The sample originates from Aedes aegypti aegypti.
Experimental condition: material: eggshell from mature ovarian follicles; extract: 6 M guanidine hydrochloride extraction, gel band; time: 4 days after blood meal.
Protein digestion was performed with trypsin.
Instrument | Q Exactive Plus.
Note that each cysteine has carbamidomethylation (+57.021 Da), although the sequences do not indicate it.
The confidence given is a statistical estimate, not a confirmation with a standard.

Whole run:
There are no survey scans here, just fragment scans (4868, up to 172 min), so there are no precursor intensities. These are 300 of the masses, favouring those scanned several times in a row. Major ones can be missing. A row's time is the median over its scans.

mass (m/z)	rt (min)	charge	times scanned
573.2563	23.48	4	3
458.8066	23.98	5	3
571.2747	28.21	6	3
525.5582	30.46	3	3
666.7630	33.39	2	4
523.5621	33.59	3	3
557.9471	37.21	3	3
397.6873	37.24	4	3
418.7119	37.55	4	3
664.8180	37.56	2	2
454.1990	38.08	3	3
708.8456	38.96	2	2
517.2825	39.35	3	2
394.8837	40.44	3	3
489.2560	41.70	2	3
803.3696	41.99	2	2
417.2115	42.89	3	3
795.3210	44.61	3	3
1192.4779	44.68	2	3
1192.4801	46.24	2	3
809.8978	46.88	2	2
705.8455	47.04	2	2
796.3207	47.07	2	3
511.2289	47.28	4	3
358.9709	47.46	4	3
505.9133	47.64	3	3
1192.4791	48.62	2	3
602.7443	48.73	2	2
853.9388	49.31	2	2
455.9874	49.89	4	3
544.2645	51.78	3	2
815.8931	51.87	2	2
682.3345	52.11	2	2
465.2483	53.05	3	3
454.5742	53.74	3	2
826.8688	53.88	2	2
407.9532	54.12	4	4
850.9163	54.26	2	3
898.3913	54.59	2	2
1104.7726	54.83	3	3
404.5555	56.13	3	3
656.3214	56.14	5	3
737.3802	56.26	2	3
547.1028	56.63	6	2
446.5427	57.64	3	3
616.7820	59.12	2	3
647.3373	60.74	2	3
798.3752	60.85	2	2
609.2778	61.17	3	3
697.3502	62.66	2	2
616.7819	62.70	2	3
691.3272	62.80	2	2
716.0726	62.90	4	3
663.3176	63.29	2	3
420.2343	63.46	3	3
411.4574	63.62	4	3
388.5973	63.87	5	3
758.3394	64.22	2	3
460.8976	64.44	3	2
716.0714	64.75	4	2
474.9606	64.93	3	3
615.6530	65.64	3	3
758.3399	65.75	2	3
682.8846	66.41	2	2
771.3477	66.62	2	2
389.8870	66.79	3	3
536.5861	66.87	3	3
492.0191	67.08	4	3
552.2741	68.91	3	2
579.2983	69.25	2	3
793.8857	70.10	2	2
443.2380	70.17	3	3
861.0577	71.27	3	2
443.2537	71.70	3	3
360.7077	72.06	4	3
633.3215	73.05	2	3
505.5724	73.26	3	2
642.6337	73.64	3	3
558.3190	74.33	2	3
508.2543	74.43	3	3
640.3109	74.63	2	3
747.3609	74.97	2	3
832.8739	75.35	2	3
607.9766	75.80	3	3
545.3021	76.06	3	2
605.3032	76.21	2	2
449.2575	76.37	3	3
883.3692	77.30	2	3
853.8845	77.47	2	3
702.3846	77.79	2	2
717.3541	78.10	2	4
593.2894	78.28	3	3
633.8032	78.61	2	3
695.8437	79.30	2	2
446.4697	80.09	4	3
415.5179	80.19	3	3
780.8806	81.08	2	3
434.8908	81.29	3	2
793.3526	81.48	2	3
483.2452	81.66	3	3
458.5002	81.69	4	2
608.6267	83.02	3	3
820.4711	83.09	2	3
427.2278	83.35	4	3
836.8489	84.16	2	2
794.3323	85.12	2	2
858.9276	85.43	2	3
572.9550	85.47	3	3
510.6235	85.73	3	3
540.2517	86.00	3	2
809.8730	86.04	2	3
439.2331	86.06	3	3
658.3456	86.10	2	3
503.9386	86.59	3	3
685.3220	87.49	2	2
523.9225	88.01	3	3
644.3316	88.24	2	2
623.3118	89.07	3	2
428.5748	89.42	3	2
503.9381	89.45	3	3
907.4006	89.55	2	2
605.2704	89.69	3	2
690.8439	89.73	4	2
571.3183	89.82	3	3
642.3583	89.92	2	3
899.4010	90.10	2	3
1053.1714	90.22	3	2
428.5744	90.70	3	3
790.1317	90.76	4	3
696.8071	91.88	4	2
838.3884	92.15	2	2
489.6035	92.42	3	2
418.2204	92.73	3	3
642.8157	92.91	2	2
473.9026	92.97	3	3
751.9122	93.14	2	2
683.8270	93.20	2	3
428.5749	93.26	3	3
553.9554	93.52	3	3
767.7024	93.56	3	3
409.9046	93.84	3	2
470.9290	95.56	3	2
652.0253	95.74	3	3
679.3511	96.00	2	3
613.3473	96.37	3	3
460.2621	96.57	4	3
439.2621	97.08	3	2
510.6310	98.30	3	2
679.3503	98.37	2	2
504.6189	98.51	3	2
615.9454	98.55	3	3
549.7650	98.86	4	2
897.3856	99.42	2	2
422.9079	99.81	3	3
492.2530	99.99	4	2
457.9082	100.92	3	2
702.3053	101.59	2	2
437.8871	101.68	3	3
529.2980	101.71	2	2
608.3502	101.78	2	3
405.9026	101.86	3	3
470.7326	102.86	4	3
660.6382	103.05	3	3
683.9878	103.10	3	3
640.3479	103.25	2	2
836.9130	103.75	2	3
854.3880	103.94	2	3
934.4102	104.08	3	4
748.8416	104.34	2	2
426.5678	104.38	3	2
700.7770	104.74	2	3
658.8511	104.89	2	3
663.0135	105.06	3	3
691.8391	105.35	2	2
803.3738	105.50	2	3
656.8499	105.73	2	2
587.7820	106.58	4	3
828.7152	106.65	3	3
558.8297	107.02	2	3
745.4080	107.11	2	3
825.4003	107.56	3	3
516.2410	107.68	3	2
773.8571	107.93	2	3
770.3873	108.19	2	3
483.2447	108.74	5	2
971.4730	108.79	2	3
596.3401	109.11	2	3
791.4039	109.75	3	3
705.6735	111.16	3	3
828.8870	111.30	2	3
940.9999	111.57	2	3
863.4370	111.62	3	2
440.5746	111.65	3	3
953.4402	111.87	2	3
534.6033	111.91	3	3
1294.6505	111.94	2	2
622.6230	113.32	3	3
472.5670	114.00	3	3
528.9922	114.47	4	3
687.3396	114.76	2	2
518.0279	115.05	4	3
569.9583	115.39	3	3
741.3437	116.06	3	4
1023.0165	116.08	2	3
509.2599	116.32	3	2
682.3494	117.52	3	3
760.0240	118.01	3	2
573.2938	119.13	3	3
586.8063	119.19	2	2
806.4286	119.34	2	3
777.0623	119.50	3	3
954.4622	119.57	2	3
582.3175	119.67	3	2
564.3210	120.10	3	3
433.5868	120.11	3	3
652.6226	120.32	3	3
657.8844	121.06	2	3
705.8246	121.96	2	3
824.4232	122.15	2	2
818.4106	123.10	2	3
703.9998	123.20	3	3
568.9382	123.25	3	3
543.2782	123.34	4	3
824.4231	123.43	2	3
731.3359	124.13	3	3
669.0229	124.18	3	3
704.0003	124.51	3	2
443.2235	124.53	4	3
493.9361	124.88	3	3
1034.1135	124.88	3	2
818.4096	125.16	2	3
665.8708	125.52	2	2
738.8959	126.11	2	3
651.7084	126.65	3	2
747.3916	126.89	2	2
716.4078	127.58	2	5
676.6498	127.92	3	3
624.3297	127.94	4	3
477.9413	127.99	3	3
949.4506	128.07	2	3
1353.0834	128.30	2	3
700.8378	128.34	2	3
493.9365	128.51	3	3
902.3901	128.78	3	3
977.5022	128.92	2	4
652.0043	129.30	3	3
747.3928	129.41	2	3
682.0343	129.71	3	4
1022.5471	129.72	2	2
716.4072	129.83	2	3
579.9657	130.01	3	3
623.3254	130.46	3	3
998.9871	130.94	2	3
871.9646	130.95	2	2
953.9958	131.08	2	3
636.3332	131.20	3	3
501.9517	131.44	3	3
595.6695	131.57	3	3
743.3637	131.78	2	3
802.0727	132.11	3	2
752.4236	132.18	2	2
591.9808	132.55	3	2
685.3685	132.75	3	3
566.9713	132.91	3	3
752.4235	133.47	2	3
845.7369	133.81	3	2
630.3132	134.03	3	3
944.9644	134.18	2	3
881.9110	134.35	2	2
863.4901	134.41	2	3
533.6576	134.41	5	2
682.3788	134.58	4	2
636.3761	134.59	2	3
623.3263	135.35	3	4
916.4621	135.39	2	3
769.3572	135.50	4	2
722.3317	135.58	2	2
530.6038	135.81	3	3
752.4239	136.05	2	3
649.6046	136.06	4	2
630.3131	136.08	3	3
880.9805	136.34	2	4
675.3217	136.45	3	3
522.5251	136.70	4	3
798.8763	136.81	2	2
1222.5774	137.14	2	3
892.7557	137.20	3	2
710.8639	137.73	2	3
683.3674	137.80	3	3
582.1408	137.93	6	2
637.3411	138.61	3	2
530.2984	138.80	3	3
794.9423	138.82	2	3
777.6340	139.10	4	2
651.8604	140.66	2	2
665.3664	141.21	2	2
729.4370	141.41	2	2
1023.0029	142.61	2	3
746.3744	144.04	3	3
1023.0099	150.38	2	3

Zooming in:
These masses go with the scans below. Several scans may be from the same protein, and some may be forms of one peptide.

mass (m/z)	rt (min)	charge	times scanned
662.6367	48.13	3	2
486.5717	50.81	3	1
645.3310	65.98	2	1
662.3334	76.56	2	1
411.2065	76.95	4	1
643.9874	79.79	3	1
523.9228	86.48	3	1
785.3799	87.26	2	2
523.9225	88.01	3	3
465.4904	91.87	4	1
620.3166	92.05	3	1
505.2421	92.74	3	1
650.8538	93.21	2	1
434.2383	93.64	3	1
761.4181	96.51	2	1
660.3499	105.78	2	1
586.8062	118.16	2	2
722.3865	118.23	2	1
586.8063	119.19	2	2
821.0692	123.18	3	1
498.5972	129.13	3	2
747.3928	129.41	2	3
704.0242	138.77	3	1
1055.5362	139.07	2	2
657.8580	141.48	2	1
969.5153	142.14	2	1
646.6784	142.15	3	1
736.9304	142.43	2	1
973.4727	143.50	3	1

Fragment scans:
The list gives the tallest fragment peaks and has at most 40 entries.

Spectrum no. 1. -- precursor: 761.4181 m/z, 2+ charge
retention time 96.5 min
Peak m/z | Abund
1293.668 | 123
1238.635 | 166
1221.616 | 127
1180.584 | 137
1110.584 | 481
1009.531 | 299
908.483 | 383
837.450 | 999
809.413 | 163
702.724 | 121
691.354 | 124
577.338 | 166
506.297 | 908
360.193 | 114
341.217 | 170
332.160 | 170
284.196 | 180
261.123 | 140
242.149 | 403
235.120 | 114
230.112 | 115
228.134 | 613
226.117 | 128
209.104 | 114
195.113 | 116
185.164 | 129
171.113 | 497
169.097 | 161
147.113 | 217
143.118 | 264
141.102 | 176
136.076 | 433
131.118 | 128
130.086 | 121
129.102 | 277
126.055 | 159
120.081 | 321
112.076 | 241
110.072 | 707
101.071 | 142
Fragment annotation: y(1) = 147.113 | y(4) = 506.297 | y(5) = 577.338 | y(7) = 837.450 | y(8) = 908.483 | y(9) = 1009.531 | y(10) = 1110.584 | y(11) = 1238.635 | b(2) = 171.113 | b(3) = 284.196 | y(1)-H2O = 129.102 | y(1)-NH3 = 130.086 | y(11)-NH3 = 1221.616 | a(2) = 143.118 | int AP-CO = 141.102 | int AP = 169.097 | int QT = 230.112 | int IQ = 242.149 | int PY = 261.123 | int APY = 332.160 | int VIQ = 341.217 | int PYV = 360.193 | immonium Q = 101.071 | immonium Y = 136.076
Candidate peptides:
* AVIQTTAPYAPYVK [0.99]

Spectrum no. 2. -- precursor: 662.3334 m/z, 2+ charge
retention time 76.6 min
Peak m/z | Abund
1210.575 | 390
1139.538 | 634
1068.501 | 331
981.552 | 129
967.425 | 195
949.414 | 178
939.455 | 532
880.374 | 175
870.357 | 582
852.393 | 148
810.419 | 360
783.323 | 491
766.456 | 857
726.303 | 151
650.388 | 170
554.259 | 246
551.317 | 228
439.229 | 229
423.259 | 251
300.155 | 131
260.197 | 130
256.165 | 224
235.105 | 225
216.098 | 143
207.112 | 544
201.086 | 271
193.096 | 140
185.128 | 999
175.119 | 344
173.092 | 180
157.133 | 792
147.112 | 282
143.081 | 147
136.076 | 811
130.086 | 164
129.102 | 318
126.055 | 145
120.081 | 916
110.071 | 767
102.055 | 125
Fragment annotation: y(1) = 147.112 | y(2) = 260.197 | y(3) = 423.259 | y(4) = 551.317 | y(5) = 650.388 | y(6) = 810.419 | y(7) = 939.455 | y(8) = 1068.501 | y(9) = 1139.538 | y(10) = 1210.575 | b(2) = 185.128 | b(3) = 256.165 | y(1)-H2O = 129.102 | y(1)-NH3 = 130.086 | a(2) = 157.133 | int AA = 143.081 | int AE-CO = 173.092 | int AE = 201.086 | immonium E = 102.055 | immonium Y = 136.076
Candidate peptides:
* IAAEECVQYLK [0.99]

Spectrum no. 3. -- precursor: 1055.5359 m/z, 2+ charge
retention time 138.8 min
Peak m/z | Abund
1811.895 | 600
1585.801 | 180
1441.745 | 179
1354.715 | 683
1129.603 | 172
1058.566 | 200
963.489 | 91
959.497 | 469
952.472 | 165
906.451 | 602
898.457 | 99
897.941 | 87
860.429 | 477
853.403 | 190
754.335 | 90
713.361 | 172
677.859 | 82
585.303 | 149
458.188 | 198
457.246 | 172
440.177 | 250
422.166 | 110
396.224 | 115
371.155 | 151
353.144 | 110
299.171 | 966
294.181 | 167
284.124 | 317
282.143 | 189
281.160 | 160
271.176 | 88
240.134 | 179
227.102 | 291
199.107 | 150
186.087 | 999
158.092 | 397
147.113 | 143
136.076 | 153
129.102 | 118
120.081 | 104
Fragment annotation: y(1) = 147.113 | y(2) = 294.181 | y(3) = 457.246 | y(4) = 585.303 | y(5) = 713.361 | y(6) = 860.429 | y(7) = 959.497 | y(8) = 1058.566 | y(9) = 1129.603 | y(11) = 1354.715 | y(11)++ = 677.859 | y(12) = 1441.745 | y(14) = 1585.801 | y(16) = 1811.895 | y(16)++ = 906.451 | b(2) = 186.087 | b(3) = 299.171 | b(4) = 396.224 | b(9) = 853.403 | y(1)-H2O = 129.102 | y(16)-NH3++ = 897.941 | b(3)-H2O = 281.160 | b(3)-NH3 = 282.143 | a(2) = 158.092 | a(3) = 271.176 | int PE-CO = 199.107 | int PE = 227.102 | int PEG = 284.124 | int PEGS = 371.155 | int PEGSS = 458.188 | immonium F = 120.081 | immonium Y = 136.076
Candidate peptides:
* NALPEGSSPQAVVFQQYFK [0.99]

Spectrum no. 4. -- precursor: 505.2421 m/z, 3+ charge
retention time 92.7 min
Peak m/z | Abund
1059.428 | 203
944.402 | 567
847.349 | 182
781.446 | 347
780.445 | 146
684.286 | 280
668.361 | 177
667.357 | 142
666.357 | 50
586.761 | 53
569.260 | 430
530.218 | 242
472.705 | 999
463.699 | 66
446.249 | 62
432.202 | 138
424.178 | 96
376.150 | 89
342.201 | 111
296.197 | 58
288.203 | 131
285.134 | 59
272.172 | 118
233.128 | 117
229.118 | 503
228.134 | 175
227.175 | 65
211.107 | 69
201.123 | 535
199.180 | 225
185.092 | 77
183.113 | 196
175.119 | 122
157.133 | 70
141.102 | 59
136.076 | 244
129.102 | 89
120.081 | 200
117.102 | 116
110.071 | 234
Fragment annotation: y(1) = 175.119 | y(2) = 272.172 | y(3) = 432.202 | y(4) = 569.260 | y(4)++ = 285.134 | y(5) = 684.286 | y(6) = 847.349 | y(6)++ = 424.178 | y(7) = 944.402 | y(7)++ = 472.705 | y(8) = 1059.428 | y(8)++ = 530.218 | y(9)++ = 586.761 | b(2) = 229.118 | b(3) = 342.201 | y(7)-H2O++ = 463.699 | b(2)-H2O = 211.107 | a(2) = 201.123 | int LI-CO = 199.180 | int LI = 227.175 | int DPY = 376.150 | immonium H = 110.071 | immonium Y = 136.076
Candidate peptides:
* LDLIDPYDHCPR [0.99]

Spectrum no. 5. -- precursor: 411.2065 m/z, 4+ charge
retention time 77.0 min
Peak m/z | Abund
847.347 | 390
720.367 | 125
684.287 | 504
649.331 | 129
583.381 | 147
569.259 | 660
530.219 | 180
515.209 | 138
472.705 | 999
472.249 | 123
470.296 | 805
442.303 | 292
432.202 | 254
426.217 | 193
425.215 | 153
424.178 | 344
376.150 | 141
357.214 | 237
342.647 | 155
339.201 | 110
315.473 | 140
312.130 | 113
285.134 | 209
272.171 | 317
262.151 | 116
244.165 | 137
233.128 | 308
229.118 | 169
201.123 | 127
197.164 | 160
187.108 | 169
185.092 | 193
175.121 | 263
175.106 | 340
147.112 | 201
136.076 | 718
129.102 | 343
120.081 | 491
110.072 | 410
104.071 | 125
Compared with scan 4, this peptide measures about 128.09 Da heavier. Shared peaks include that scan's y(3), y(4), y(4)++, y(5), y(6), y(6)++, y(7)++ and y(8)++. Shifted by that mass: that scan's b(2) to 357.214 (b(3) here), b(3) to 470.296 (b(4) here).
Fragment annotation: y(1) = 175.121 | y(2) = 272.171 | y(3) = 432.202 | y(4) = 569.259 | y(4)++ = 285.134 | y(5) = 684.287 | y(5)++ = 342.647 | y(6) = 847.347 | y(6)++ = 424.178 | y(7)++ = 472.705 | y(7)+++ = 315.473 | y(8)++ = 530.219 | b(3) = 357.214 | b(4) = 470.296 | b(5) = 583.381 | b(3)-H2O = 339.201 | a(4) = 442.303 | int LD-CO = 201.123 | int LD = 229.118 | int DPY = 376.150 | immonium H = 110.072 | immonium Y = 136.076
Candidate peptides:
* KLDLIDPYDHCPR [0.99]

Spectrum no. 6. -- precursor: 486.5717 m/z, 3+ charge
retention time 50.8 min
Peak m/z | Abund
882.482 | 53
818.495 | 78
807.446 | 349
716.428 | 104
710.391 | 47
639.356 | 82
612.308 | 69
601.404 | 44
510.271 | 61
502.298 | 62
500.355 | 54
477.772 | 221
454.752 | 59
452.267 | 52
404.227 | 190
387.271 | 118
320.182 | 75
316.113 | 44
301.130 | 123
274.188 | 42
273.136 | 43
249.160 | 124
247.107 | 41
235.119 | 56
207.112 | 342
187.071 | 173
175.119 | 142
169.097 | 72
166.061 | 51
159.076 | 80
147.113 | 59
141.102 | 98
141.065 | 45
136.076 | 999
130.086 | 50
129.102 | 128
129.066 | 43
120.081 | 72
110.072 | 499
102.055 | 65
Fragment annotation: y(1) = 175.119 | y(3) = 387.271 | y(4) = 502.298 | y(5) = 639.356 | y(5)++ = 320.182 | y(6) = 710.391 | y(7) = 807.446 | y(7)++ = 404.227 | y(8)++ = 454.752 | y(11)++ = 612.308 | y(9)-H2O++ = 510.271 | a(2) = 207.112 | int PA-CO = 141.102 | int GE-CO = 159.076 | int PA = 169.097 | int GE = 187.071 | int GEE = 316.113 | immonium E = 102.055 | immonium H = 110.072 | immonium Y = 136.076
Candidate peptides:
* AYGEETPAHDVIR [0.99]

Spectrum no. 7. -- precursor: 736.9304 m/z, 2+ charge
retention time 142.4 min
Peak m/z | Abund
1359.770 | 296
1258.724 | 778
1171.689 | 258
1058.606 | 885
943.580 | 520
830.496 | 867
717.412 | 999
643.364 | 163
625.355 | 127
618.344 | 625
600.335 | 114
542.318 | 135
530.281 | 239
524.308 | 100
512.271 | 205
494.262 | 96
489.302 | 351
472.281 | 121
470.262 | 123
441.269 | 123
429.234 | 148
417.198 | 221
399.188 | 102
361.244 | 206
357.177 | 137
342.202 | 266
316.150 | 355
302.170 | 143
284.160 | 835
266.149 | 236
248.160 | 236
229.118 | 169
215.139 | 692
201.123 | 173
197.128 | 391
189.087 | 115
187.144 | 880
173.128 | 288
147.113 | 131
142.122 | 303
Fragment annotation: y(1) = 147.113 | y(2) = 248.160 | y(3) = 361.244 | y(4) = 489.302 | y(5) = 618.344 | y(6) = 717.412 | y(7) = 830.496 | y(8) = 943.580 | y(9) = 1058.606 | y(10) = 1171.689 | y(11) = 1258.724 | y(12) = 1359.770 | b(2) = 215.139 | b(3) = 302.170 | b(5) = 530.281 | b(6) = 643.364 | y(5)-H2O = 600.335 | b(2)-H2O = 197.128 | b(3)-H2O = 284.160 | b(5)-H2O = 512.271 | b(6)-H2O = 625.355 | a(2) = 187.144 | int SL-CO = 173.128 | int TS = 189.087 | int SL = 201.123 | int LD = 229.118 | int SLD = 316.150 | int LDL = 342.202 | int VEQ = 357.177 | int TSLD = 417.198 | int SLDL = 429.234 | int DLLV = 441.269 | int LVEQ = 470.262
Candidate peptides:
* ITSLDLLVEQLTK [0.99]

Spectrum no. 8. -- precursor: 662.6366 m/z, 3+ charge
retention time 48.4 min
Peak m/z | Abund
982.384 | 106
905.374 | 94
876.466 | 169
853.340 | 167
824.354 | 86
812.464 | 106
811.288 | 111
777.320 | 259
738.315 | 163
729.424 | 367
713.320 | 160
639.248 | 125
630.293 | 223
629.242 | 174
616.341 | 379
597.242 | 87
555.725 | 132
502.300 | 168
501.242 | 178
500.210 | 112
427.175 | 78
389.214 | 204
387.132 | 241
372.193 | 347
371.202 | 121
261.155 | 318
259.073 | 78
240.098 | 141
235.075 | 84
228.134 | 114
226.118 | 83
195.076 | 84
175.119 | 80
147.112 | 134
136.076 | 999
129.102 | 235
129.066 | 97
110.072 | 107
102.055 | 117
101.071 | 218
Fragment annotation: y(1) = 147.112 | y(1)-H2O = 129.102 | y(13)-NH3++ = 713.320 | immonium Q = 101.071
Candidate peptides:
* WGRSGGGMFSTNDVMQQK [0.50]

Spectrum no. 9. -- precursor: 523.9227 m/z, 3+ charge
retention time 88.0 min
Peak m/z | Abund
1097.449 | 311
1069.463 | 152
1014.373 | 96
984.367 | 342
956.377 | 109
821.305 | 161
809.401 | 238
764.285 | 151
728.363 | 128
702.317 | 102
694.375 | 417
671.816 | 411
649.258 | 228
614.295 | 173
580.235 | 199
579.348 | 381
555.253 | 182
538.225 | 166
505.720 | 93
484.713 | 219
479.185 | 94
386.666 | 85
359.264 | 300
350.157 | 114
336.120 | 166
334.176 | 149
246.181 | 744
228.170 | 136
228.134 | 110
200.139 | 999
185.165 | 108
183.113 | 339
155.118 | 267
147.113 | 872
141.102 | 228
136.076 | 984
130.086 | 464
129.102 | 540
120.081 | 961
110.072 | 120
Fragment annotation: y(1) = 147.113 | y(2) = 246.181 | y(3) = 359.264 | y(5) = 579.348 | y(6) = 694.375 | y(7) = 809.401 | y(11)++ = 671.816 | y(12)++ = 728.363 | b(2) = 228.134 | y(1)-H2O = 129.102 | y(1)-NH3 = 130.086 | y(2)-H2O = 228.170 | a(2) = 200.139 | int GYI = 334.176 | int DGY = 336.120 | immonium F = 120.081 | immonium Y = 136.076
Candidate peptides:
* NLDRDFDDGYIVK [0.99]

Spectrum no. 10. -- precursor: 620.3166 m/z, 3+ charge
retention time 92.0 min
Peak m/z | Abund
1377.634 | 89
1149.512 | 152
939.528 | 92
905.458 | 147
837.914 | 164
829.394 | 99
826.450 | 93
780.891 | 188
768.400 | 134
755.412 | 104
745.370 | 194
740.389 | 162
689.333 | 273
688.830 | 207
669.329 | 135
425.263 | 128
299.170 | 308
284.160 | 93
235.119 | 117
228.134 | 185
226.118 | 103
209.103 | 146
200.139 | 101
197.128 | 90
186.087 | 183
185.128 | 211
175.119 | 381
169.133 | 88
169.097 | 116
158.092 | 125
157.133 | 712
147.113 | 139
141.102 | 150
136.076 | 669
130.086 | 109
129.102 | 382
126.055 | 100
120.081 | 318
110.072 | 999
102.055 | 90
Fragment annotation: y(1) = 175.119 | y(3) = 425.263 | y(5) = 669.329 | y(6) = 768.400 | y(7) = 905.458 | y(11)++ = 688.830 | y(12)++ = 745.370 | y(13)++ = 780.891 | y(14)++ = 837.914 | b(2) = 185.128 | b(3) = 299.170 | y(1)-NH3 = 158.092 | y(14)-NH3++ = 829.394 | a(2) = 157.133 | int NA = 186.087 | int LN-CO = 200.139 | int LN = 228.134 | immonium E = 102.055 | immonium H = 110.072 | y(11)++ M+1 = 689.333
Candidate peptides:
* ALNALNLDEHVEDLHR [0.99]

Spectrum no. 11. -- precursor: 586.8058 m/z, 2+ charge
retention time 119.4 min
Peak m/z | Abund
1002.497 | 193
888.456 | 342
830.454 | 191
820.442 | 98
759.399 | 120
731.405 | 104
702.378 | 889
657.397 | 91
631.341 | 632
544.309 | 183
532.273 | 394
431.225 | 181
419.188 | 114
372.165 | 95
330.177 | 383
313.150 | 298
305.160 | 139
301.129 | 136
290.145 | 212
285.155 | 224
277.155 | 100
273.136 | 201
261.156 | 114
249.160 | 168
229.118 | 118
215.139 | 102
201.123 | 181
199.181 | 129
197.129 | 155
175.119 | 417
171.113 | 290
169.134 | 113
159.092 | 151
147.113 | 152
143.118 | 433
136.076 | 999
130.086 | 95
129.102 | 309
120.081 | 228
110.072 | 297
Fragment annotation: y(1) = 175.119 | y(2) = 290.145 | y(3) = 419.188 | y(4) = 532.273 | y(5) = 631.341 | y(6) = 702.378 | y(7) = 888.456 | y(8) = 1002.497 | b(2) = 171.113 | b(3) = 285.155 | a(2) = 143.118 | int NW-CO = 273.136 | int NW = 301.129 | int NWA = 372.165 | immonium W = 159.092
Candidate peptides:
* GLNWAVLEDR [0.99]

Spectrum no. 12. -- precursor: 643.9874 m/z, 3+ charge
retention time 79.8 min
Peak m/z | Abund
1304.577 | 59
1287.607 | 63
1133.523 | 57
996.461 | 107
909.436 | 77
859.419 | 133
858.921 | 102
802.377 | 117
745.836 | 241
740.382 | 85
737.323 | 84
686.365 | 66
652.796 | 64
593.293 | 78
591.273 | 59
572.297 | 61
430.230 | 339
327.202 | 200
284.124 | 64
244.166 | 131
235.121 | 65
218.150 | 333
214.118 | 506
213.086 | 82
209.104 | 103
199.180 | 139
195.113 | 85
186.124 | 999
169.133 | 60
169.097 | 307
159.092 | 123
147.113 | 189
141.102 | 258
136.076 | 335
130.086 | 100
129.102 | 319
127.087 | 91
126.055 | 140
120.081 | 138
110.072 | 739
Fragment annotation: y(1) = 147.113 | y(2) = 218.150 | y(4) = 430.230 | y(5) = 593.293 | y(8) = 909.436 | y(9) = 996.461 | y(10) = 1133.523 | y(12) = 1304.577 | y(12)++ = 652.796 | y(13)++ = 745.836 | y(14)++ = 802.377 | y(15)++ = 858.921 | b(2) = 214.118 | b(3) = 327.202 | y(1)-H2O = 129.102 | y(1)-NH3 = 130.086 | y(13)-NH3++ = 737.323 | a(2) = 186.124 | int PD = 213.086 | int PDA = 284.124 | immonium H = 110.072 | immonium Y = 136.076 | immonium W = 159.092 | y(15)++ M+1 = 859.419
Candidate peptides:
* NVIIWGNHSSTQYPDAK [0.99]

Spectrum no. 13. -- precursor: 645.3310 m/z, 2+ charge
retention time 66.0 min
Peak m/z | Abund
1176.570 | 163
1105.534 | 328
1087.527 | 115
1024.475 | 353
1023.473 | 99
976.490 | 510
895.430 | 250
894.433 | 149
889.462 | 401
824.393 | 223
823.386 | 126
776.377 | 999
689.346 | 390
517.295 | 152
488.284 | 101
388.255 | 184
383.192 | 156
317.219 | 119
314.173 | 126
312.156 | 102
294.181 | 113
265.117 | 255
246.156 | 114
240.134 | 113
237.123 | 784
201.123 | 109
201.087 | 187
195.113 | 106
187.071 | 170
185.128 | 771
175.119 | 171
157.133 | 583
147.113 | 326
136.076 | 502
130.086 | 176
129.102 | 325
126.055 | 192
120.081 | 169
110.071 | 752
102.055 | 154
Fragment annotation: y(1) = 147.113 | y(3) = 317.219 | y(4) = 388.255 | y(5) = 517.295 | y(7) = 689.346 | y(8) = 776.377 | y(9) = 889.462 | y(10) = 976.490 | y(11) = 1105.534 | y(12) = 1176.570 | b(2) = 185.128 | b(3) = 314.173 | y(1)-H2O = 129.102 | y(1)-NH3 = 130.086 | y(11)-H2O = 1087.527 | b(4)-H2O = 383.192 | a(2) = 157.133 | int AE = 201.087 | int SL = 201.123 | immonium E = 102.055
Candidate peptides:
* LAESLSGDEAGIK [0.99]

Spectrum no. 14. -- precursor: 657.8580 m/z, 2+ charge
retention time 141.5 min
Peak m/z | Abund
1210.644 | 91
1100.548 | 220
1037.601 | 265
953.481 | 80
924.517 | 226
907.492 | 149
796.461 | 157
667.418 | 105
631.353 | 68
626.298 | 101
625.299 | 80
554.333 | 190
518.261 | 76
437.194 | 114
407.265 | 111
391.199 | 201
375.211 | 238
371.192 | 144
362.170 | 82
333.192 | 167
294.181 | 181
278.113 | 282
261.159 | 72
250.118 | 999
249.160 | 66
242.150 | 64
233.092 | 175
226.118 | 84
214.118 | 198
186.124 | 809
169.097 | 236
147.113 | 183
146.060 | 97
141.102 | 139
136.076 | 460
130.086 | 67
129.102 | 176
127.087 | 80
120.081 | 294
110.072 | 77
Fragment annotation: y(1) = 147.113 | y(2) = 294.181 | y(3) = 407.265 | y(4) = 554.333 | y(5) = 667.418 | y(6) = 796.461 | y(7) = 924.517 | y(8) = 1037.601 | b(2) = 278.113 | b(3) = 391.199 | y(1)-H2O = 129.102 | y(1)-NH3 = 130.086 | y(7)-NH3 = 907.492 | a(2) = 250.118 | int LQ = 242.150 | int IF = 261.159 | int LQE = 371.192 | int QEIF = 518.261 | immonium F = 120.081 | immonium Y = 136.076
Candidate peptides:
* NYLQEIFLFK [0.99]

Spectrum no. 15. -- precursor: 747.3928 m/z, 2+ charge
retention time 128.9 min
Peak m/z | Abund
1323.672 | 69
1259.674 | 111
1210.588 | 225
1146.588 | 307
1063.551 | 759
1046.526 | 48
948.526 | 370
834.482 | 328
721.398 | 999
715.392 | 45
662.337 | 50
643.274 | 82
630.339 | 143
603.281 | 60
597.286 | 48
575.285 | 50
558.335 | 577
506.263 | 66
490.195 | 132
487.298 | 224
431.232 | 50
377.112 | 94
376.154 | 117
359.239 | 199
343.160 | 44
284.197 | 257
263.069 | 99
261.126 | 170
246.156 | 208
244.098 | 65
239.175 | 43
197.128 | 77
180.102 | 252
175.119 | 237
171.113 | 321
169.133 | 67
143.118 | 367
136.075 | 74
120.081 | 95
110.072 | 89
Fragment annotation: y(1) = 175.119 | y(2) = 246.156 | y(3) = 359.239 | y(4) = 487.298 | y(5) = 558.335 | y(6) = 721.398 | y(7) = 834.482 | y(8) = 948.526 | y(9) = 1063.551 | y(10) = 1210.588 | y(11) = 1323.672 | y(11)++ = 662.337 | b(2) = 171.113 | b(3) = 284.197 | b(4) = 431.232 | y(9)-NH3 = 1046.526 | y(10)-CH4SO = 1146.588 | y(10)-NH3++ = 597.286 | y(11)-CH4SO = 1259.674 | y(11)-CH4SO++ = 630.339 | b(6)-NH3 = 643.274 | a(2) = 143.118 | prec-CH4SO++ = 715.392 | int LM[+15.9949] = 261.126 | int M[+15.9949]D = 263.069 | int DNL = 343.160 | int LM[+15.9949]D = 376.154 | int M[+15.9949]DN = 377.112 | int LM[+15.9949]DN = 490.195 | immonium Y = 136.075
Candidate peptides:
* GILM[+15.9949]DNLYAQLAR [0.99]

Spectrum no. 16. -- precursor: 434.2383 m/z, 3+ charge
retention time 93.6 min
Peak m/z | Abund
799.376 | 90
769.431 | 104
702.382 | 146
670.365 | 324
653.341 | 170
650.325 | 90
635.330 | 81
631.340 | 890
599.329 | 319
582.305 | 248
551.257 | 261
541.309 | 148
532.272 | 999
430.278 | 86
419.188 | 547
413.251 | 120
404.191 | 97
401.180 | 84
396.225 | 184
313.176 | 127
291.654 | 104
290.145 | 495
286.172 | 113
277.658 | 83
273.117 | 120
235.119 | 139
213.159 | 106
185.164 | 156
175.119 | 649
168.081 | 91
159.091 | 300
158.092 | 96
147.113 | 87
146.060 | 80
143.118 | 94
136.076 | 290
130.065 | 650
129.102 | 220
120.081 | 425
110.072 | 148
Compared with scan 11, the neutral mass is about 128.10 Da heavier. The peaks in common include that scan's y(1), y(2), y(3), y(4), y(5) and y(6). Moved by the same mass: that scan's b(3) to 413.251 (b(4) here).
Fragment annotation: y(1) = 175.119 | y(2) = 290.145 | y(3) = 419.188 | y(4) = 532.272 | y(5) = 631.340 | y(6) = 702.382 | b(4) = 413.251 | b(5) = 599.329 | b(6) = 670.365 | b(7) = 769.431 | y(1)-NH3 = 158.092 | y(2)-NH3 = 273.117 | y(3)-H2O = 401.180 | b(4)-NH3 = 396.225 | b(5)-NH3 = 582.305 | b(5)-NH3++ = 291.654 | b(6)-NH3 = 653.341 | int VL-CO = 185.164 | int VL = 213.159 | immonium W = 159.091
Candidate peptides:
* KGLNWAVLEDR [0.99]

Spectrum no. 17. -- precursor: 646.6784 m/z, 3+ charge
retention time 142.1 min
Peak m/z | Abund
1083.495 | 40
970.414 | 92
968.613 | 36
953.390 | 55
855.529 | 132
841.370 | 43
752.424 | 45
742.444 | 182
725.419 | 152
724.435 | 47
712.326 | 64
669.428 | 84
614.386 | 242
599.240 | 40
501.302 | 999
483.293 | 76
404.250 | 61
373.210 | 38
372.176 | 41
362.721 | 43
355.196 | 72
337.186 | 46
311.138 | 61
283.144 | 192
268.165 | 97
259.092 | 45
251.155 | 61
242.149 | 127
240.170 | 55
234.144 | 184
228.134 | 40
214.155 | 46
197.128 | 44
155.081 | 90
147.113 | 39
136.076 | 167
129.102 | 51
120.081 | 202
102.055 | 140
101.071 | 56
Fragment annotation: y(1) = 147.113 | y(2) = 234.144 | y(4) = 404.250 | y(5) = 501.302 | y(5)++ = 251.155 | y(6) = 614.386 | y(7) = 742.444 | y(8) = 855.529 | y(9) = 968.613 | b(2) = 311.138 | b(5) = 599.240 | b(6) = 712.326 | b(7) = 841.370 | b(8) = 970.414 | b(9) = 1083.495 | y(1)-H2O = 129.102 | y(5)-H2O = 483.293 | y(5)-H2O++ = 242.149 | y(7)-H2O = 724.435 | y(7)-NH3 = 725.419 | y(7)-H2O++ = 362.721 | b(8)-NH3 = 953.390 | a(2) = 283.144 | int PG = 155.081 | int NL = 228.134 | int EE = 259.092 | int IPG = 268.165 | int PGIS = 355.196 | int LEE = 372.176 | immonium Q = 101.071 | immonium E = 102.055 | immonium F = 120.081 | immonium Y = 136.076
Candidate peptides:
* FYSSNLEELLQIPGISK [0.99]

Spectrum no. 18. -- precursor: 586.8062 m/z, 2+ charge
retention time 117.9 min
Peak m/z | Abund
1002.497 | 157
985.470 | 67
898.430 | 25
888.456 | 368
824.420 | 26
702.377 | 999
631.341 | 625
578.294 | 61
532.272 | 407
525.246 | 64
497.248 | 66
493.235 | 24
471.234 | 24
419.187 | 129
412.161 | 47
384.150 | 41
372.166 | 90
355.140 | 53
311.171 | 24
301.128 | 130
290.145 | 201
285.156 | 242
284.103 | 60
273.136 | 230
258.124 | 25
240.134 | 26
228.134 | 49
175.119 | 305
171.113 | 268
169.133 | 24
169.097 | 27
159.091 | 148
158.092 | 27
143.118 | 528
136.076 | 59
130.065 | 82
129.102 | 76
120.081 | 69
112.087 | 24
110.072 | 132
Same precursor as scan 11, but 2 min earlier. Shared peaks include scan 11's y(1), y(2), y(3), y(4), y(5), y(6), y(7) and y(8).
Fragment annotation: y(1) = 175.119 | y(2) = 290.145 | y(3) = 419.187 | y(4) = 532.272 | y(5) = 631.341 | y(6) = 702.377 | y(7) = 888.456 | y(8) = 1002.497 | b(2) = 171.113 | b(3) = 285.156 | b(4) = 471.234 | y(1)-NH3 = 158.092 | y(8)-NH3 = 985.470 | y(8)-NH3++ = 493.235 | b(5)-NH3 = 525.246 | a(2) = 143.118 | prec-NH3++ = 578.294 | int LN = 228.134 | int WA = 258.124 | int NW-CO = 273.136 | int NW = 301.128 | int NWA = 372.166 | immonium R-NH3 = 112.087 | immonium W = 159.091
Candidate peptides:
* GLNWAVLEDR [0.99]

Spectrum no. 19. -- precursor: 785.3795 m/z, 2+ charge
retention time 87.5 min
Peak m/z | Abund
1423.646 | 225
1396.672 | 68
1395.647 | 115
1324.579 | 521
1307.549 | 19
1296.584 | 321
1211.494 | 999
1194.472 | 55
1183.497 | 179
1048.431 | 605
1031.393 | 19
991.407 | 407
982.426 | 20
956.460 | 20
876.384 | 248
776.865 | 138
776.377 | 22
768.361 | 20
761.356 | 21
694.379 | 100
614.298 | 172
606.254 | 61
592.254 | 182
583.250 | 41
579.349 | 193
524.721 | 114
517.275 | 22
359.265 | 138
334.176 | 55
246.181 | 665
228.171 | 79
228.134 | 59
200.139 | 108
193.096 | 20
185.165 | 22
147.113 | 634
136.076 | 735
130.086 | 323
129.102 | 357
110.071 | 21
Same neutral mass as scan 9, at another charge and at about the same time. The peaks in common include scan 9's b(2), y(1), y(2), y(3), y(5) and y(6).
Fragment annotation: y(1) = 147.113 | y(2) = 246.181 | y(3) = 359.265 | y(5) = 579.349 | y(6) = 694.379 | b(2) = 228.134 | b(6) = 761.356 | b(7) = 876.384 | b(8) = 991.407 | b(9) = 1048.431 | b(9)++ = 524.721 | b(10) = 1211.494 | b(10)++ = 606.254 | b(11) = 1324.579 | b(12) = 1423.646 | y(1)-H2O = 129.102 | y(1)-NH3 = 130.086 | y(2)-H2O = 228.171 | b(10)-NH3 = 1194.472 | b(11)-NH3 = 1307.549 | a(2) = 200.139 | a(10) = 1183.497 | a(11) = 1296.584 | a(12) = 1395.647 | prec-H2O++ = 776.377 | prec-NH3++ = 776.865 | int GYI = 334.176 | immonium Y = 136.076
Candidate peptides:
* NLDRDFDDGYIVK [0.99]

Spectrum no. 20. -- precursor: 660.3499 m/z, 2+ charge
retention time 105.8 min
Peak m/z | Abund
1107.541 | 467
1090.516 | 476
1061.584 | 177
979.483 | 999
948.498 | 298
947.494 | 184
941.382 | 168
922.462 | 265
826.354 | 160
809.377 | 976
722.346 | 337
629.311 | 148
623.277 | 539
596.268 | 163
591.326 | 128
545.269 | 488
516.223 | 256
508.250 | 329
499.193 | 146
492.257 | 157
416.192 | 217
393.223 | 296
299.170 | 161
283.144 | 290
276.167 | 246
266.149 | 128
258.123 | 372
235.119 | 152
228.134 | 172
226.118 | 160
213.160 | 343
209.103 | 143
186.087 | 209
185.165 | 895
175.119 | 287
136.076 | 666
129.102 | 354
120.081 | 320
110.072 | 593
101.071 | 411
Fragment annotation: y(1) = 175.119 | y(3) = 393.223 | y(4) = 508.250 | y(5) = 623.277 | y(6) = 722.346 | y(7) = 809.377 | y(8) = 922.462 | y(9) = 979.483 | y(10) = 1107.541 | b(2) = 213.160 | y(10)-NH3 = 1090.516 | y(10)-H2O++ = 545.269 | a(2) = 185.165 | int QG = 186.087 | int VQ = 228.134 | int QGL = 299.170 | immonium Q = 101.071 | immonium F = 120.081
Candidate peptides:
* IVQGLSVDDFAR [0.99]

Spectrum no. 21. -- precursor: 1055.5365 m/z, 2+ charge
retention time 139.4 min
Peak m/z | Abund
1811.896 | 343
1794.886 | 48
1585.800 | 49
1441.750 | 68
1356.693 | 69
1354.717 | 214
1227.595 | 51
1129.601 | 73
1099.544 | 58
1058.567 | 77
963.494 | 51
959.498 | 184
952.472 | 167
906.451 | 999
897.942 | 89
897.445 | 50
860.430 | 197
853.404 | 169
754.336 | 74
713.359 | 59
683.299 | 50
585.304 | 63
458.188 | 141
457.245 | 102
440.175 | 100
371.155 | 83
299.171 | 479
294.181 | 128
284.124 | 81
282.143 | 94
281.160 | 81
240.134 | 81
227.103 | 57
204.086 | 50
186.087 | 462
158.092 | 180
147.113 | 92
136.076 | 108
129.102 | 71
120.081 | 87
Same precursor as scan 3. Shared peaks include that scan's y(7), y(8), y(9), y(11), y(12), y(14), y(16) and y(16)++.
Fragment annotation: y(1) = 147.113 | y(2) = 294.181 | y(3) = 457.245 | y(4) = 585.304 | y(5) = 713.359 | y(6) = 860.430 | y(7) = 959.498 | y(8) = 1058.567 | y(9) = 1129.601 | y(11) = 1354.717 | y(12) = 1441.750 | y(14) = 1585.800 | y(16) = 1811.896 | y(16)++ = 906.451 | b(2) = 186.087 | b(3) = 299.171 | b(9) = 853.404 | y(1)-H2O = 129.102 | y(16)-H2O++ = 897.445 | y(16)-NH3++ = 897.942 | b(3)-H2O = 281.160 | b(3)-NH3 = 282.143 | a(2) = 158.092 | int PE = 227.103 | int PEG = 284.124 | int PEGS = 371.155 | int PEGSS = 458.188 | immonium F = 120.081 | immonium Y = 136.076
Candidate peptides:
* NALPEGSSPQAVVFQQYFK [0.99]

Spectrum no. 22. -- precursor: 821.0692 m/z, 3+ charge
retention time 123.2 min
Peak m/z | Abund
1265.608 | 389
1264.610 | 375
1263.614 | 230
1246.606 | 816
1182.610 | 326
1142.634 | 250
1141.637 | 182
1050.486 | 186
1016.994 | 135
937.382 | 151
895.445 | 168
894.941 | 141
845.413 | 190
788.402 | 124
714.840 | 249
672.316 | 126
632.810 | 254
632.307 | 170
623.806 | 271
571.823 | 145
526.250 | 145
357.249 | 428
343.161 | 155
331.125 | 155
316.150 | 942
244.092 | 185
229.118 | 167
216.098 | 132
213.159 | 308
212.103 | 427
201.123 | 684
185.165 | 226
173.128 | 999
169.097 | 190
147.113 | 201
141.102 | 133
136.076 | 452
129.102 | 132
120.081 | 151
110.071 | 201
Fragment annotation: y(1) = 147.113 | y(8) = 1050.486 | y(10) = 1246.606 | y(10)++ = 623.806 | y(14)++ = 845.413 | y(15)++ = 894.941 | b(2) = 201.123 | b(3) = 316.150 | y(1)-H2O = 129.102 | y(10)-CH4SO = 1182.610 | b(5)-H2O = 526.250 | a(2) = 173.128 | int VI-CO = 185.165 | int VI = 213.159 | int TN = 216.098 | int LD = 229.118 | int DTN = 331.125 | y(15)++ M+1 = 895.445
Candidate peptides:
* SLDLDEVDTNLPVIEDNREM[+15.9949]K [0.90]

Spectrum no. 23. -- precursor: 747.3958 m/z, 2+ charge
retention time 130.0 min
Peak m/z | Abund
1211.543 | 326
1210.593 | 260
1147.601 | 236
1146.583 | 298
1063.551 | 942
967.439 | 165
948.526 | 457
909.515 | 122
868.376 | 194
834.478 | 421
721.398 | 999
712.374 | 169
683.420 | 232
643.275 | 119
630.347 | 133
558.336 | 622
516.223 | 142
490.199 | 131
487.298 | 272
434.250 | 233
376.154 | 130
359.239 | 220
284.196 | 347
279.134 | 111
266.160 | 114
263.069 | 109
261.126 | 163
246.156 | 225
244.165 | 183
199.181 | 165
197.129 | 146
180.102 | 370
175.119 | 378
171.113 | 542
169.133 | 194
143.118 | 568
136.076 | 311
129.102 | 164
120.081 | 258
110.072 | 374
Same precursor as scan 15. Recurring here: scan 15's y(3), y(4), y(5), y(6), y(7), y(8), y(9) and y(10).
Fragment annotation: y(1) = 175.119 | y(2) = 246.156 | y(3) = 359.239 | y(4) = 487.298 | y(5) = 558.336 | y(6) = 721.398 | y(7) = 834.478 | y(8) = 948.526 | y(9) = 1063.551 | y(10) = 1210.593 | b(2) = 171.113 | b(3) = 284.196 | y(10)-CH4SO = 1146.583 | b(6)-NH3 = 643.275 | a(2) = 143.118 | int LM[+15.9949] = 261.126 | int M[+15.9949]D = 263.069 | int LM[+15.9949]D = 376.154 | int LM[+15.9949]DN = 490.199 | immonium Y = 136.076
Candidate peptides:
* GILM[+15.9949]DNLYAQLAR [0.90]

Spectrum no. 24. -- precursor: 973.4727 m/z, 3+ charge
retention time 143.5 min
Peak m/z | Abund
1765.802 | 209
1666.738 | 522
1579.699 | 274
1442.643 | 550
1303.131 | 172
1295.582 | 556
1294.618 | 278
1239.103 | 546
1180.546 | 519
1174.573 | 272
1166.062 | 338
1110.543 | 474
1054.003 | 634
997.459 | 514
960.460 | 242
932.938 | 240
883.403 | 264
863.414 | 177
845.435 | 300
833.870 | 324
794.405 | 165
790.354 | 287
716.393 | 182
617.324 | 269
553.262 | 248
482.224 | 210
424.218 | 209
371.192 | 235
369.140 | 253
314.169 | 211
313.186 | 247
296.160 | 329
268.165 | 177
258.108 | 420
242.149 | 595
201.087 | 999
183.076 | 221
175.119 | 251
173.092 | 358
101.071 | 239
Fragment annotation: y(1) = 175.119 | y(5) = 617.324 | y(6) = 716.393 | y(7) = 845.435 | y(8) = 960.460 | y(10) = 1180.546 | y(11) = 1295.582 | y(12) = 1442.643 | y(13) = 1579.699 | y(13)++ = 790.354 | y(14) = 1666.738 | y(14)++ = 833.870 | y(15) = 1765.802 | y(15)++ = 883.403 | y(16)++ = 932.938 | y(17)++ = 997.459 | y(18)++ = 1054.003 | y(19)++ = 1110.543 | y(20)++ = 1174.573 | y(21)++ = 1239.103 | y(22)++ = 1303.131 | b(2) = 201.087 | b(3) = 314.169 | y(20)-NH3++ = 1166.062 | y(22)-NH3++ = 1294.618 | b(2)-H2O = 183.076 | b(3)-H2O = 296.160 | b(4)-H2O = 424.218 | b(5)-H2O = 553.262 | b(7)-H2O = 794.405 | a(2) = 173.092 | int LQ = 242.149 | int QE = 258.108 | int ALQ = 313.186 | int LQE = 371.192 | immonium Q = 101.071
Candidate peptides:
* EALQEQLIEVVSHFDGYDEVAELER [0.99]

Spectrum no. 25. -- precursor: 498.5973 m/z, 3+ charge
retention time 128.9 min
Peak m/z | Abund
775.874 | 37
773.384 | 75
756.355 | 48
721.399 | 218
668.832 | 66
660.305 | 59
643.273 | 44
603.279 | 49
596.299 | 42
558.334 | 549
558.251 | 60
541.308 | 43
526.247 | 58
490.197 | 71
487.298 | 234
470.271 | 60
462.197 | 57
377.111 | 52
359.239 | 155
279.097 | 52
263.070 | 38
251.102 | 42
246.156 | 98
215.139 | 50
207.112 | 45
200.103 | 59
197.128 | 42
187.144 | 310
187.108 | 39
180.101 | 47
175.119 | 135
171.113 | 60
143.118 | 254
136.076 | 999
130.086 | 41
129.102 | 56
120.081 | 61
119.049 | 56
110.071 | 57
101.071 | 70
The same neutral mass as scan 15, at another charge and at about the same time. Shared peaks include scan 15's b(2), y(1), y(2), y(3), y(4), y(5) and y(6).
Fragment annotation: y(1) = 175.119 | y(2) = 246.156 | y(3) = 359.239 | y(4) = 487.298 | y(5) = 558.334 | y(6) = 721.399 | b(2) = 171.113 | b(6) = 660.305 | b(7) = 773.384 | y(4)-NH3 = 470.271 | y(5)-NH3 = 541.308 | b(6)-CH4SO = 596.299 | b(6)-NH3 = 643.273 | b(7)-NH3 = 756.355 | a(2) = 143.118 | int AQ = 200.103 | int M[+15.9949]D = 263.070 | int M[+15.9949]DN = 377.111 | int LM[+15.9949]DN = 490.197 | immonium Q = 101.071 | immonium Y = 136.076
Candidate peptides:
* GILM[+15.9949]DNLYAQLAR [0.99]

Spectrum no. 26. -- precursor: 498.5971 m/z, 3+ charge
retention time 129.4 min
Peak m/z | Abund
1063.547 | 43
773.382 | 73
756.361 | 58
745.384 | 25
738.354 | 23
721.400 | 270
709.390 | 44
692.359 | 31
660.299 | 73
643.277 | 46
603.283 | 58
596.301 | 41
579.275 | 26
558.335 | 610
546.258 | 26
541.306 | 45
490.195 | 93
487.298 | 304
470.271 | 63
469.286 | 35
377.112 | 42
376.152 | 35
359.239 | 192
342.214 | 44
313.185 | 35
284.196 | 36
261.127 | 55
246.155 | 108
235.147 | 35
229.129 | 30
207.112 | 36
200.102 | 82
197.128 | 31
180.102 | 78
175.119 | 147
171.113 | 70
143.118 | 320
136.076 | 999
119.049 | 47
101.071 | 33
The same precursor as scan 25. The peaks in common include scan 25's b(6), b(7), y(1), y(2), y(3), y(4), y(5) and y(6).
Fragment annotation: y(1) = 175.119 | y(2) = 246.155 | y(3) = 359.239 | y(4) = 487.298 | y(5) = 558.335 | y(6) = 721.400 | y(9) = 1063.547 | b(2) = 171.113 | b(3) = 284.196 | b(5) = 546.258 | b(6) = 660.299 | b(7) = 773.382 | y(2)-NH3 = 229.129 | y(3)-NH3 = 342.214 | y(4)-H2O = 469.286 | y(4)-NH3 = 470.271 | y(5)-NH3 = 541.306 | b(6)-CH4SO = 596.301 | b(6)-NH3 = 643.277 | b(7)-CH4SO = 709.390 | b(7)-NH3 = 756.361 | a(2) = 143.118 | a(7) = 745.384 | int AQ = 200.102 | int LM[+15.9949] = 261.127 | int AQL = 313.185 | int LM[+15.9949]D = 376.152 | int M[+15.9949]DN = 377.112 | int LM[+15.9949]DN = 490.195 | immonium Q = 101.071 | immonium Y = 136.076
Candidate peptides:
* GILM[+15.9949]DNLYAQLAR [0.99]

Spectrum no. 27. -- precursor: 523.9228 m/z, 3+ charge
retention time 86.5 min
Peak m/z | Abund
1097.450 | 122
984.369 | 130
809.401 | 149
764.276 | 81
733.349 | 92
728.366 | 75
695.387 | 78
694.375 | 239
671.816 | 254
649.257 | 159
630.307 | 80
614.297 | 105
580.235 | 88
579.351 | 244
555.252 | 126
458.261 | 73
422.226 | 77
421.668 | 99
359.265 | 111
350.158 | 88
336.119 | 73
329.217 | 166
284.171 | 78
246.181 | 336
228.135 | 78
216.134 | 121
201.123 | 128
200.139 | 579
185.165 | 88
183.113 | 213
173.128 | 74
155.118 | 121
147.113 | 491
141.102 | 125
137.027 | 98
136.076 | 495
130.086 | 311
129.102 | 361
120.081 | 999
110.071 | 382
The same precursor as scan 9, but 2 min earlier. The peaks in common include scan 9's y(1), y(2), y(3), y(5), y(6), y(7), y(11)++ and y(12)++.
Fragment annotation: y(1) = 147.113 | y(2) = 246.181 | y(3) = 359.265 | y(5) = 579.351 | y(6) = 694.375 | y(7) = 809.401 | y(11)++ = 671.816 | y(12)++ = 728.366 | b(2) = 228.135 | b(5) = 614.297 | y(1)-H2O = 129.102 | y(1)-NH3 = 130.086 | a(2) = 200.139 | int DGY = 336.119 | immonium F = 120.081 | immonium Y = 136.076
Candidate peptides:
* NLDRDFDDGYIVK [0.99]

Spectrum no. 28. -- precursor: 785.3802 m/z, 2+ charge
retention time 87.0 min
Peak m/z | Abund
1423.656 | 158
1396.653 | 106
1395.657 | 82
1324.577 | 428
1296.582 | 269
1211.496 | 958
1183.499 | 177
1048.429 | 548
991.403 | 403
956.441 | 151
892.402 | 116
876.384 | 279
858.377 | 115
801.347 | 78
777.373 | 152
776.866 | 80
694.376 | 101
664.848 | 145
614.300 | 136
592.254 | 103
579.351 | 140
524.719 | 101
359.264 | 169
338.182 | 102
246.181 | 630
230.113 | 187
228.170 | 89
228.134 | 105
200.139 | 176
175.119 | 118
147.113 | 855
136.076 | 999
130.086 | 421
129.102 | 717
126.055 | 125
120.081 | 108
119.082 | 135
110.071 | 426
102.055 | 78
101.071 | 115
Same neutral mass as scan 9, at another charge. Recurring here: that scan's b(2), y(1), y(2), y(3), y(5) and y(6).
Fragment annotation: y(1) = 147.113 | y(2) = 246.181 | y(3) = 359.264 | y(5) = 579.351 | y(6) = 694.376 | b(2) = 228.134 | b(7) = 876.384 | b(8) = 991.403 | b(9) = 1048.429 | b(9)++ = 524.719 | b(10) = 1211.496 | b(11) = 1324.577 | b(12) = 1423.656 | y(1)-H2O = 129.102 | y(1)-NH3 = 130.086 | y(2)-H2O = 228.170 | b(7)-H2O = 858.377 | a(2) = 200.139 | a(10) = 1183.499 | a(11) = 1296.582 | a(12) = 1395.657 | prec-NH3++ = 776.866 | immonium F = 120.081 | immonium Y = 136.076 | a(12) M+1 = 1396.653
Candidate peptides:
* NLDRDFDDGYIVK [0.99]

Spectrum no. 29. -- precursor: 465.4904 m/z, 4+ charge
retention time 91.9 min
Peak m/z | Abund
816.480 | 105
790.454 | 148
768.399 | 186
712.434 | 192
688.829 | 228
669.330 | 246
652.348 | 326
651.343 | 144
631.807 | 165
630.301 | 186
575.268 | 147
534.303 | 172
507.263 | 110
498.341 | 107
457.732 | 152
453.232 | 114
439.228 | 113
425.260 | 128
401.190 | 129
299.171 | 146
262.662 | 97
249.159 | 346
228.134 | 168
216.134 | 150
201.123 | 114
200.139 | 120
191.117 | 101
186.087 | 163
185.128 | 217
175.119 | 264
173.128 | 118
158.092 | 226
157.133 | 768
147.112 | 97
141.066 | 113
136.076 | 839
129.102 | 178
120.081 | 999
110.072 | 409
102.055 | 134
The same neutral mass as scan 10, in a different charge state and at about the same time. The peaks in common include that scan's b(2), b(3), y(1), y(3), y(5), y(6) and y(11)++.
Fragment annotation: y(1) = 175.119 | y(3) = 425.260 | y(5) = 669.330 | y(6) = 768.399 | y(7)++ = 453.232 | y(9)++ = 575.268 | y(10)++ = 631.807 | y(11)++ = 688.829 | b(2) = 185.128 | b(3) = 299.171 | y(1)-NH3 = 158.092 | a(2) = 157.133 | immonium E = 102.055 | immonium H = 110.072
Candidate peptides:
* ALNALNLDEHVEDLHR [0.99]

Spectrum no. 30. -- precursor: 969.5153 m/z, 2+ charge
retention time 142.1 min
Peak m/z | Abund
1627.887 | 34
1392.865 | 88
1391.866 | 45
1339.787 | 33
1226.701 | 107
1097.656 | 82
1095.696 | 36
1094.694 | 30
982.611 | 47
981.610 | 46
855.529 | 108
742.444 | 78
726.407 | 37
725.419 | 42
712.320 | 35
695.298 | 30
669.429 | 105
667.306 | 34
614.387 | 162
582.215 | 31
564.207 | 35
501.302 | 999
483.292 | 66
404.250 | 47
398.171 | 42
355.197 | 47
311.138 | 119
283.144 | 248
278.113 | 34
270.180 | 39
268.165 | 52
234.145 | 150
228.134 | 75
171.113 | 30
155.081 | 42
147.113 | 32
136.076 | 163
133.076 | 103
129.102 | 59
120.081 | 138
The same neutral mass as scan 17, at another charge and at about the same time. Shared peaks include that scan's b(2), y(1), y(2), y(4), y(5), y(6), y(7) and y(8).
Fragment annotation: y(1) = 147.113 | y(2) = 234.145 | y(4) = 404.250 | y(5) = 501.302 | y(6) = 614.387 | y(7) = 742.444 | y(8) = 855.529 | y(10) = 1097.656 | y(11) = 1226.701 | y(12) = 1339.787 | y(15) = 1627.887 | b(2) = 311.138 | b(3) = 398.171 | y(1)-H2O = 129.102 | y(5)-H2O = 483.292 | y(7)-NH3 = 725.419 | b(5)-NH3 = 582.215 | b(6)-NH3 = 695.298 | a(2) = 283.144 | int PG = 155.081 | int GI = 171.113 | int NL = 228.134 | int IPG = 268.165 | int PGIS = 355.197 | immonium F = 120.081 | immonium Y = 136.076
Candidate peptides:
* FYSSNLEELLQIPGISK [0.99]

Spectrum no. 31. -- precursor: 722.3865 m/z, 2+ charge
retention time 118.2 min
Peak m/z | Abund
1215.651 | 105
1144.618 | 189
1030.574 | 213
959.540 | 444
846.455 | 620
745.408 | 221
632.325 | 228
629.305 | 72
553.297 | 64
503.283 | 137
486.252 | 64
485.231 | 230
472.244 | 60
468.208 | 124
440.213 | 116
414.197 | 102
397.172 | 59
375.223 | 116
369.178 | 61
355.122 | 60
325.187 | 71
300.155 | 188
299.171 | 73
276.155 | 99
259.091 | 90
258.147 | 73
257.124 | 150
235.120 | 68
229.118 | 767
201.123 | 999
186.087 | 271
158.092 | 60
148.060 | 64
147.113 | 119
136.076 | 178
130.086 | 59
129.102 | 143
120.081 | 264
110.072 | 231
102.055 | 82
Fragment annotation: y(1) = 147.113 | y(2) = 276.155 | y(3) = 375.223 | y(4) = 503.283 | y(5) = 632.325 | y(6) = 745.408 | y(7) = 846.455 | y(8) = 959.540 | y(9) = 1030.574 | y(10) = 1144.618 | y(11) = 1215.651 | b(2) = 229.118 | b(3) = 300.155 | b(4) = 414.197 | b(5) = 485.231 | y(1)-H2O = 129.102 | y(1)-NH3 = 130.086 | y(2)-H2O = 258.147 | y(4)-NH3 = 486.252 | b(4)-NH3 = 397.172 | b(5)-NH3 = 468.208 | a(2) = 201.123 | int AN-CO = 158.092 | int AN = 186.087 | int ANA = 257.124 | int LAN = 299.171 | immonium E = 102.055
Candidate peptides:
* DLANALTLEQVEK [0.99]

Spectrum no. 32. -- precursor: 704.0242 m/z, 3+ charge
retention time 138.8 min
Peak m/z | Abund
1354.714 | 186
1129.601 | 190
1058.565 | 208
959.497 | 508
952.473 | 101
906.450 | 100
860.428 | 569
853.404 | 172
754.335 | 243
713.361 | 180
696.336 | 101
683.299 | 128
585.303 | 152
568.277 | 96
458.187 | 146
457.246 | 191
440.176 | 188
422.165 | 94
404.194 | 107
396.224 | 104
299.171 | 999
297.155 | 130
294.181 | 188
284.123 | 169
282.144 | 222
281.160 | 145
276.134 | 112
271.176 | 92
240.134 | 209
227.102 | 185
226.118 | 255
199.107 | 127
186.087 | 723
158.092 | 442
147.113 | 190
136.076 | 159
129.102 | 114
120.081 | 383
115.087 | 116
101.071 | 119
The same neutral mass as scan 3, at another charge and at about the same time. Recurring here: that scan's y(4), y(5), y(6), y(7), y(8), y(9), y(11) and y(16)++.
Fragment annotation: y(1) = 147.113 | y(2) = 294.181 | y(3) = 457.246 | y(4) = 585.303 | y(5) = 713.361 | y(6) = 860.428 | y(7) = 959.497 | y(8) = 1058.565 | y(9) = 1129.601 | y(11) = 1354.714 | y(16)++ = 906.450 | b(2) = 186.087 | b(3) = 299.171 | b(4) = 396.224 | b(9) = 853.404 | y(1)-H2O = 129.102 | y(4)-NH3 = 568.277 | y(5)-NH3 = 696.336 | b(3)-H2O = 281.160 | b(3)-NH3 = 282.144 | a(2) = 158.092 | a(3) = 271.176 | int PE-CO = 199.107 | int PQ = 226.118 | int PE = 227.102 | int FQ = 276.134 | int PEG = 284.123 | int PQA = 297.155 | int FQQ = 404.194 | int PEGSS = 458.187 | immonium Q = 101.071 | immonium F = 120.081 | immonium Y = 136.076
Candidate peptides:
* NALPEGSSPQAVVFQQYFK [0.99]

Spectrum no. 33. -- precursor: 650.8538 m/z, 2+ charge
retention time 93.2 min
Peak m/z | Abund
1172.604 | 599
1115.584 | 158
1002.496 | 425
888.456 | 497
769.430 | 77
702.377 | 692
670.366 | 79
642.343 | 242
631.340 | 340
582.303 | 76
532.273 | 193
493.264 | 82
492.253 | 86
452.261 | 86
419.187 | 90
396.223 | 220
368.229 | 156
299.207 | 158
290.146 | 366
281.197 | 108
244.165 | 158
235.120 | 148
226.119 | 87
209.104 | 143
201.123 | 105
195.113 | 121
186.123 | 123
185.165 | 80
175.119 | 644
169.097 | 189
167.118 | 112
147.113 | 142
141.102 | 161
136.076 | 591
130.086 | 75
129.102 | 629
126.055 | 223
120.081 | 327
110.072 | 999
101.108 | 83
Same neutral mass as scan 16, at another charge and at about the same time. Shared peaks include scan 16's b(6), b(7), y(1), y(2), y(3), y(4), y(5) and y(6).
Fragment annotation: y(1) = 175.119 | y(2) = 290.146 | y(3) = 419.187 | y(4) = 532.273 | y(5) = 631.340 | y(6) = 702.377 | y(7) = 888.456 | y(8) = 1002.496 | y(9) = 1115.584 | y(10) = 1172.604 | b(2) = 186.123 | b(3) = 299.207 | b(6) = 670.366 | b(7) = 769.430 | b(2)-NH3 = 169.097 | b(3)-H2O = 281.197 | b(4)-NH3 = 396.223 | b(5)-NH3 = 582.303 | a(1) = 101.108 | prec-NH3++ = 642.343
Candidate peptides:
* KGLNWAVLEDR [0.99]

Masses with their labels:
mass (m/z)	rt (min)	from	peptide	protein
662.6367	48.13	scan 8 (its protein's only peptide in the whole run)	WGRSGGGMFSTNDVMQQK (uncertain)	sNPF, if the peptide is right (rests on one peptide)
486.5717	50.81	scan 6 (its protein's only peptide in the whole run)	AYGEETPAHDVIR	40S ribosomal protein S12 (J9HG86) (rests on one peptide)
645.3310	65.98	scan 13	LAESLSGDEAGIK	AAEL003404-PB (A0A1S4F4Q7)
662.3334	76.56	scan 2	IAAEECVQYLK	AAEL009599-PA (A0A1S4FMX8)
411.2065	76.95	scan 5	KLDLIDPYDHCPR	AAEL009599-PA (A0A1S4FMX8)
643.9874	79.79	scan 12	NVIIWGNHSSTQYPDAK	Malate dehydrogenase (Q171B2)
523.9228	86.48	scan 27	NLDRDFDDGYIVK	AAEL009599-PA (A0A1S4FMX8)
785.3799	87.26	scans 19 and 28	NLDRDFDDGYIVK	AAEL009599-PA (A0A1S4FMX8)
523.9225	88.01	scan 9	NLDRDFDDGYIVK	AAEL009599-PA (A0A1S4FMX8)
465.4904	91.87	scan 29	ALNALNLDEHVEDLHR	AAEL003404-PB (A0A1S4F4Q7)
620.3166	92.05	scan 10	ALNALNLDEHVEDLHR	AAEL003404-PB (A0A1S4F4Q7)
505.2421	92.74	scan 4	LDLIDPYDHCPR	AAEL009599-PA (A0A1S4FMX8)
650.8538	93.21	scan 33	KGLNWAVLEDR	AAEL009599-PA (A0A1S4FMX8)
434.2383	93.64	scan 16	KGLNWAVLEDR	AAEL009599-PA (A0A1S4FMX8)
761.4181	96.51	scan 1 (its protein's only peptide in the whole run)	AVIQTTAPYAPYVK	long-chain-fatty-acid--CoA ligase (A0A0P6J1B4) (rests on one peptide)
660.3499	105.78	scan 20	IVQGLSVDDFAR	Malate dehydrogenase (Q171B2)
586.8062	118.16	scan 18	GLNWAVLEDR	AAEL009599-PA (A0A1S4FMX8)
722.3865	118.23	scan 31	DLANALTLEQVEK	AAEL003404-PB (A0A1S4F4Q7)
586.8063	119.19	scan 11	GLNWAVLEDR	AAEL009599-PA (A0A1S4FMX8)
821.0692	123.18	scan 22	SLDLDEVDTNLPVIEDNREM[+15.9949]K	AAEL003404-PB (A0A1S4F4Q7)
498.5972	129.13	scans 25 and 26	GILM[+15.9949]DNLYAQLAR	AAEL009599-PA (A0A1S4FMX8)
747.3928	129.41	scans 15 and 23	GILM[+15.9949]DNLYAQLAR	AAEL009599-PA (A0A1S4FMX8)
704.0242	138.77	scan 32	NALPEGSSPQAVVFQQYFK	AAEL009599-PA (A0A1S4FMX8)
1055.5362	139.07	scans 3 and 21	NALPEGSSPQAVVFQQYFK	AAEL009599-PA (A0A1S4FMX8)
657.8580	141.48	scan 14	NYLQEIFLFK	AAEL009599-PA (A0A1S4FMX8)
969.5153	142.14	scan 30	FYSSNLEELLQIPGISK	AAEL009599-PA (A0A1S4FMX8)
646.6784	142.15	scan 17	FYSSNLEELLQIPGISK	AAEL009599-PA (A0A1S4FMX8)
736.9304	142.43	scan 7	ITSLDLLVEQLTK	AAEL003404-PB (A0A1S4F4Q7)
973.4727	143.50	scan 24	EALQEQLIEVVSHFDGYDEVAELER	AAEL003404-PB (A0A1S4F4Q7)

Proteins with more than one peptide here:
- Scans 2, 3, 4, 5, 9, 11, 14, 15, 16, 17, 18, 19, 21, 23, 25, 26, 27, 28, 30, 32 and 33: 10 peptides of AAEL009599-PA (AaeL_AAEL009599, A0A1S4FMX8). These scans cover residues 25-35, 73-83, 99-111, 121-143, 221-233, 251-269 and 278-294 of its 297 residues.
- Scans 7, 10, 13, 22, 24, 29 and 31: 6 peptides of AAEL003404-PB (AaeL_AAEL003404, A0A1S4F4Q7). These scans cover residues 109-146, 168-183, 208-220, 250-270 and 541-553 of its 747 residues.
- Scans 12 and 20: 2 peptides of Malate dehydrogenase (AaeL_AAEL007707, Q171B2). These scans cover residues 180-196 and 303-314 of its 338 residues.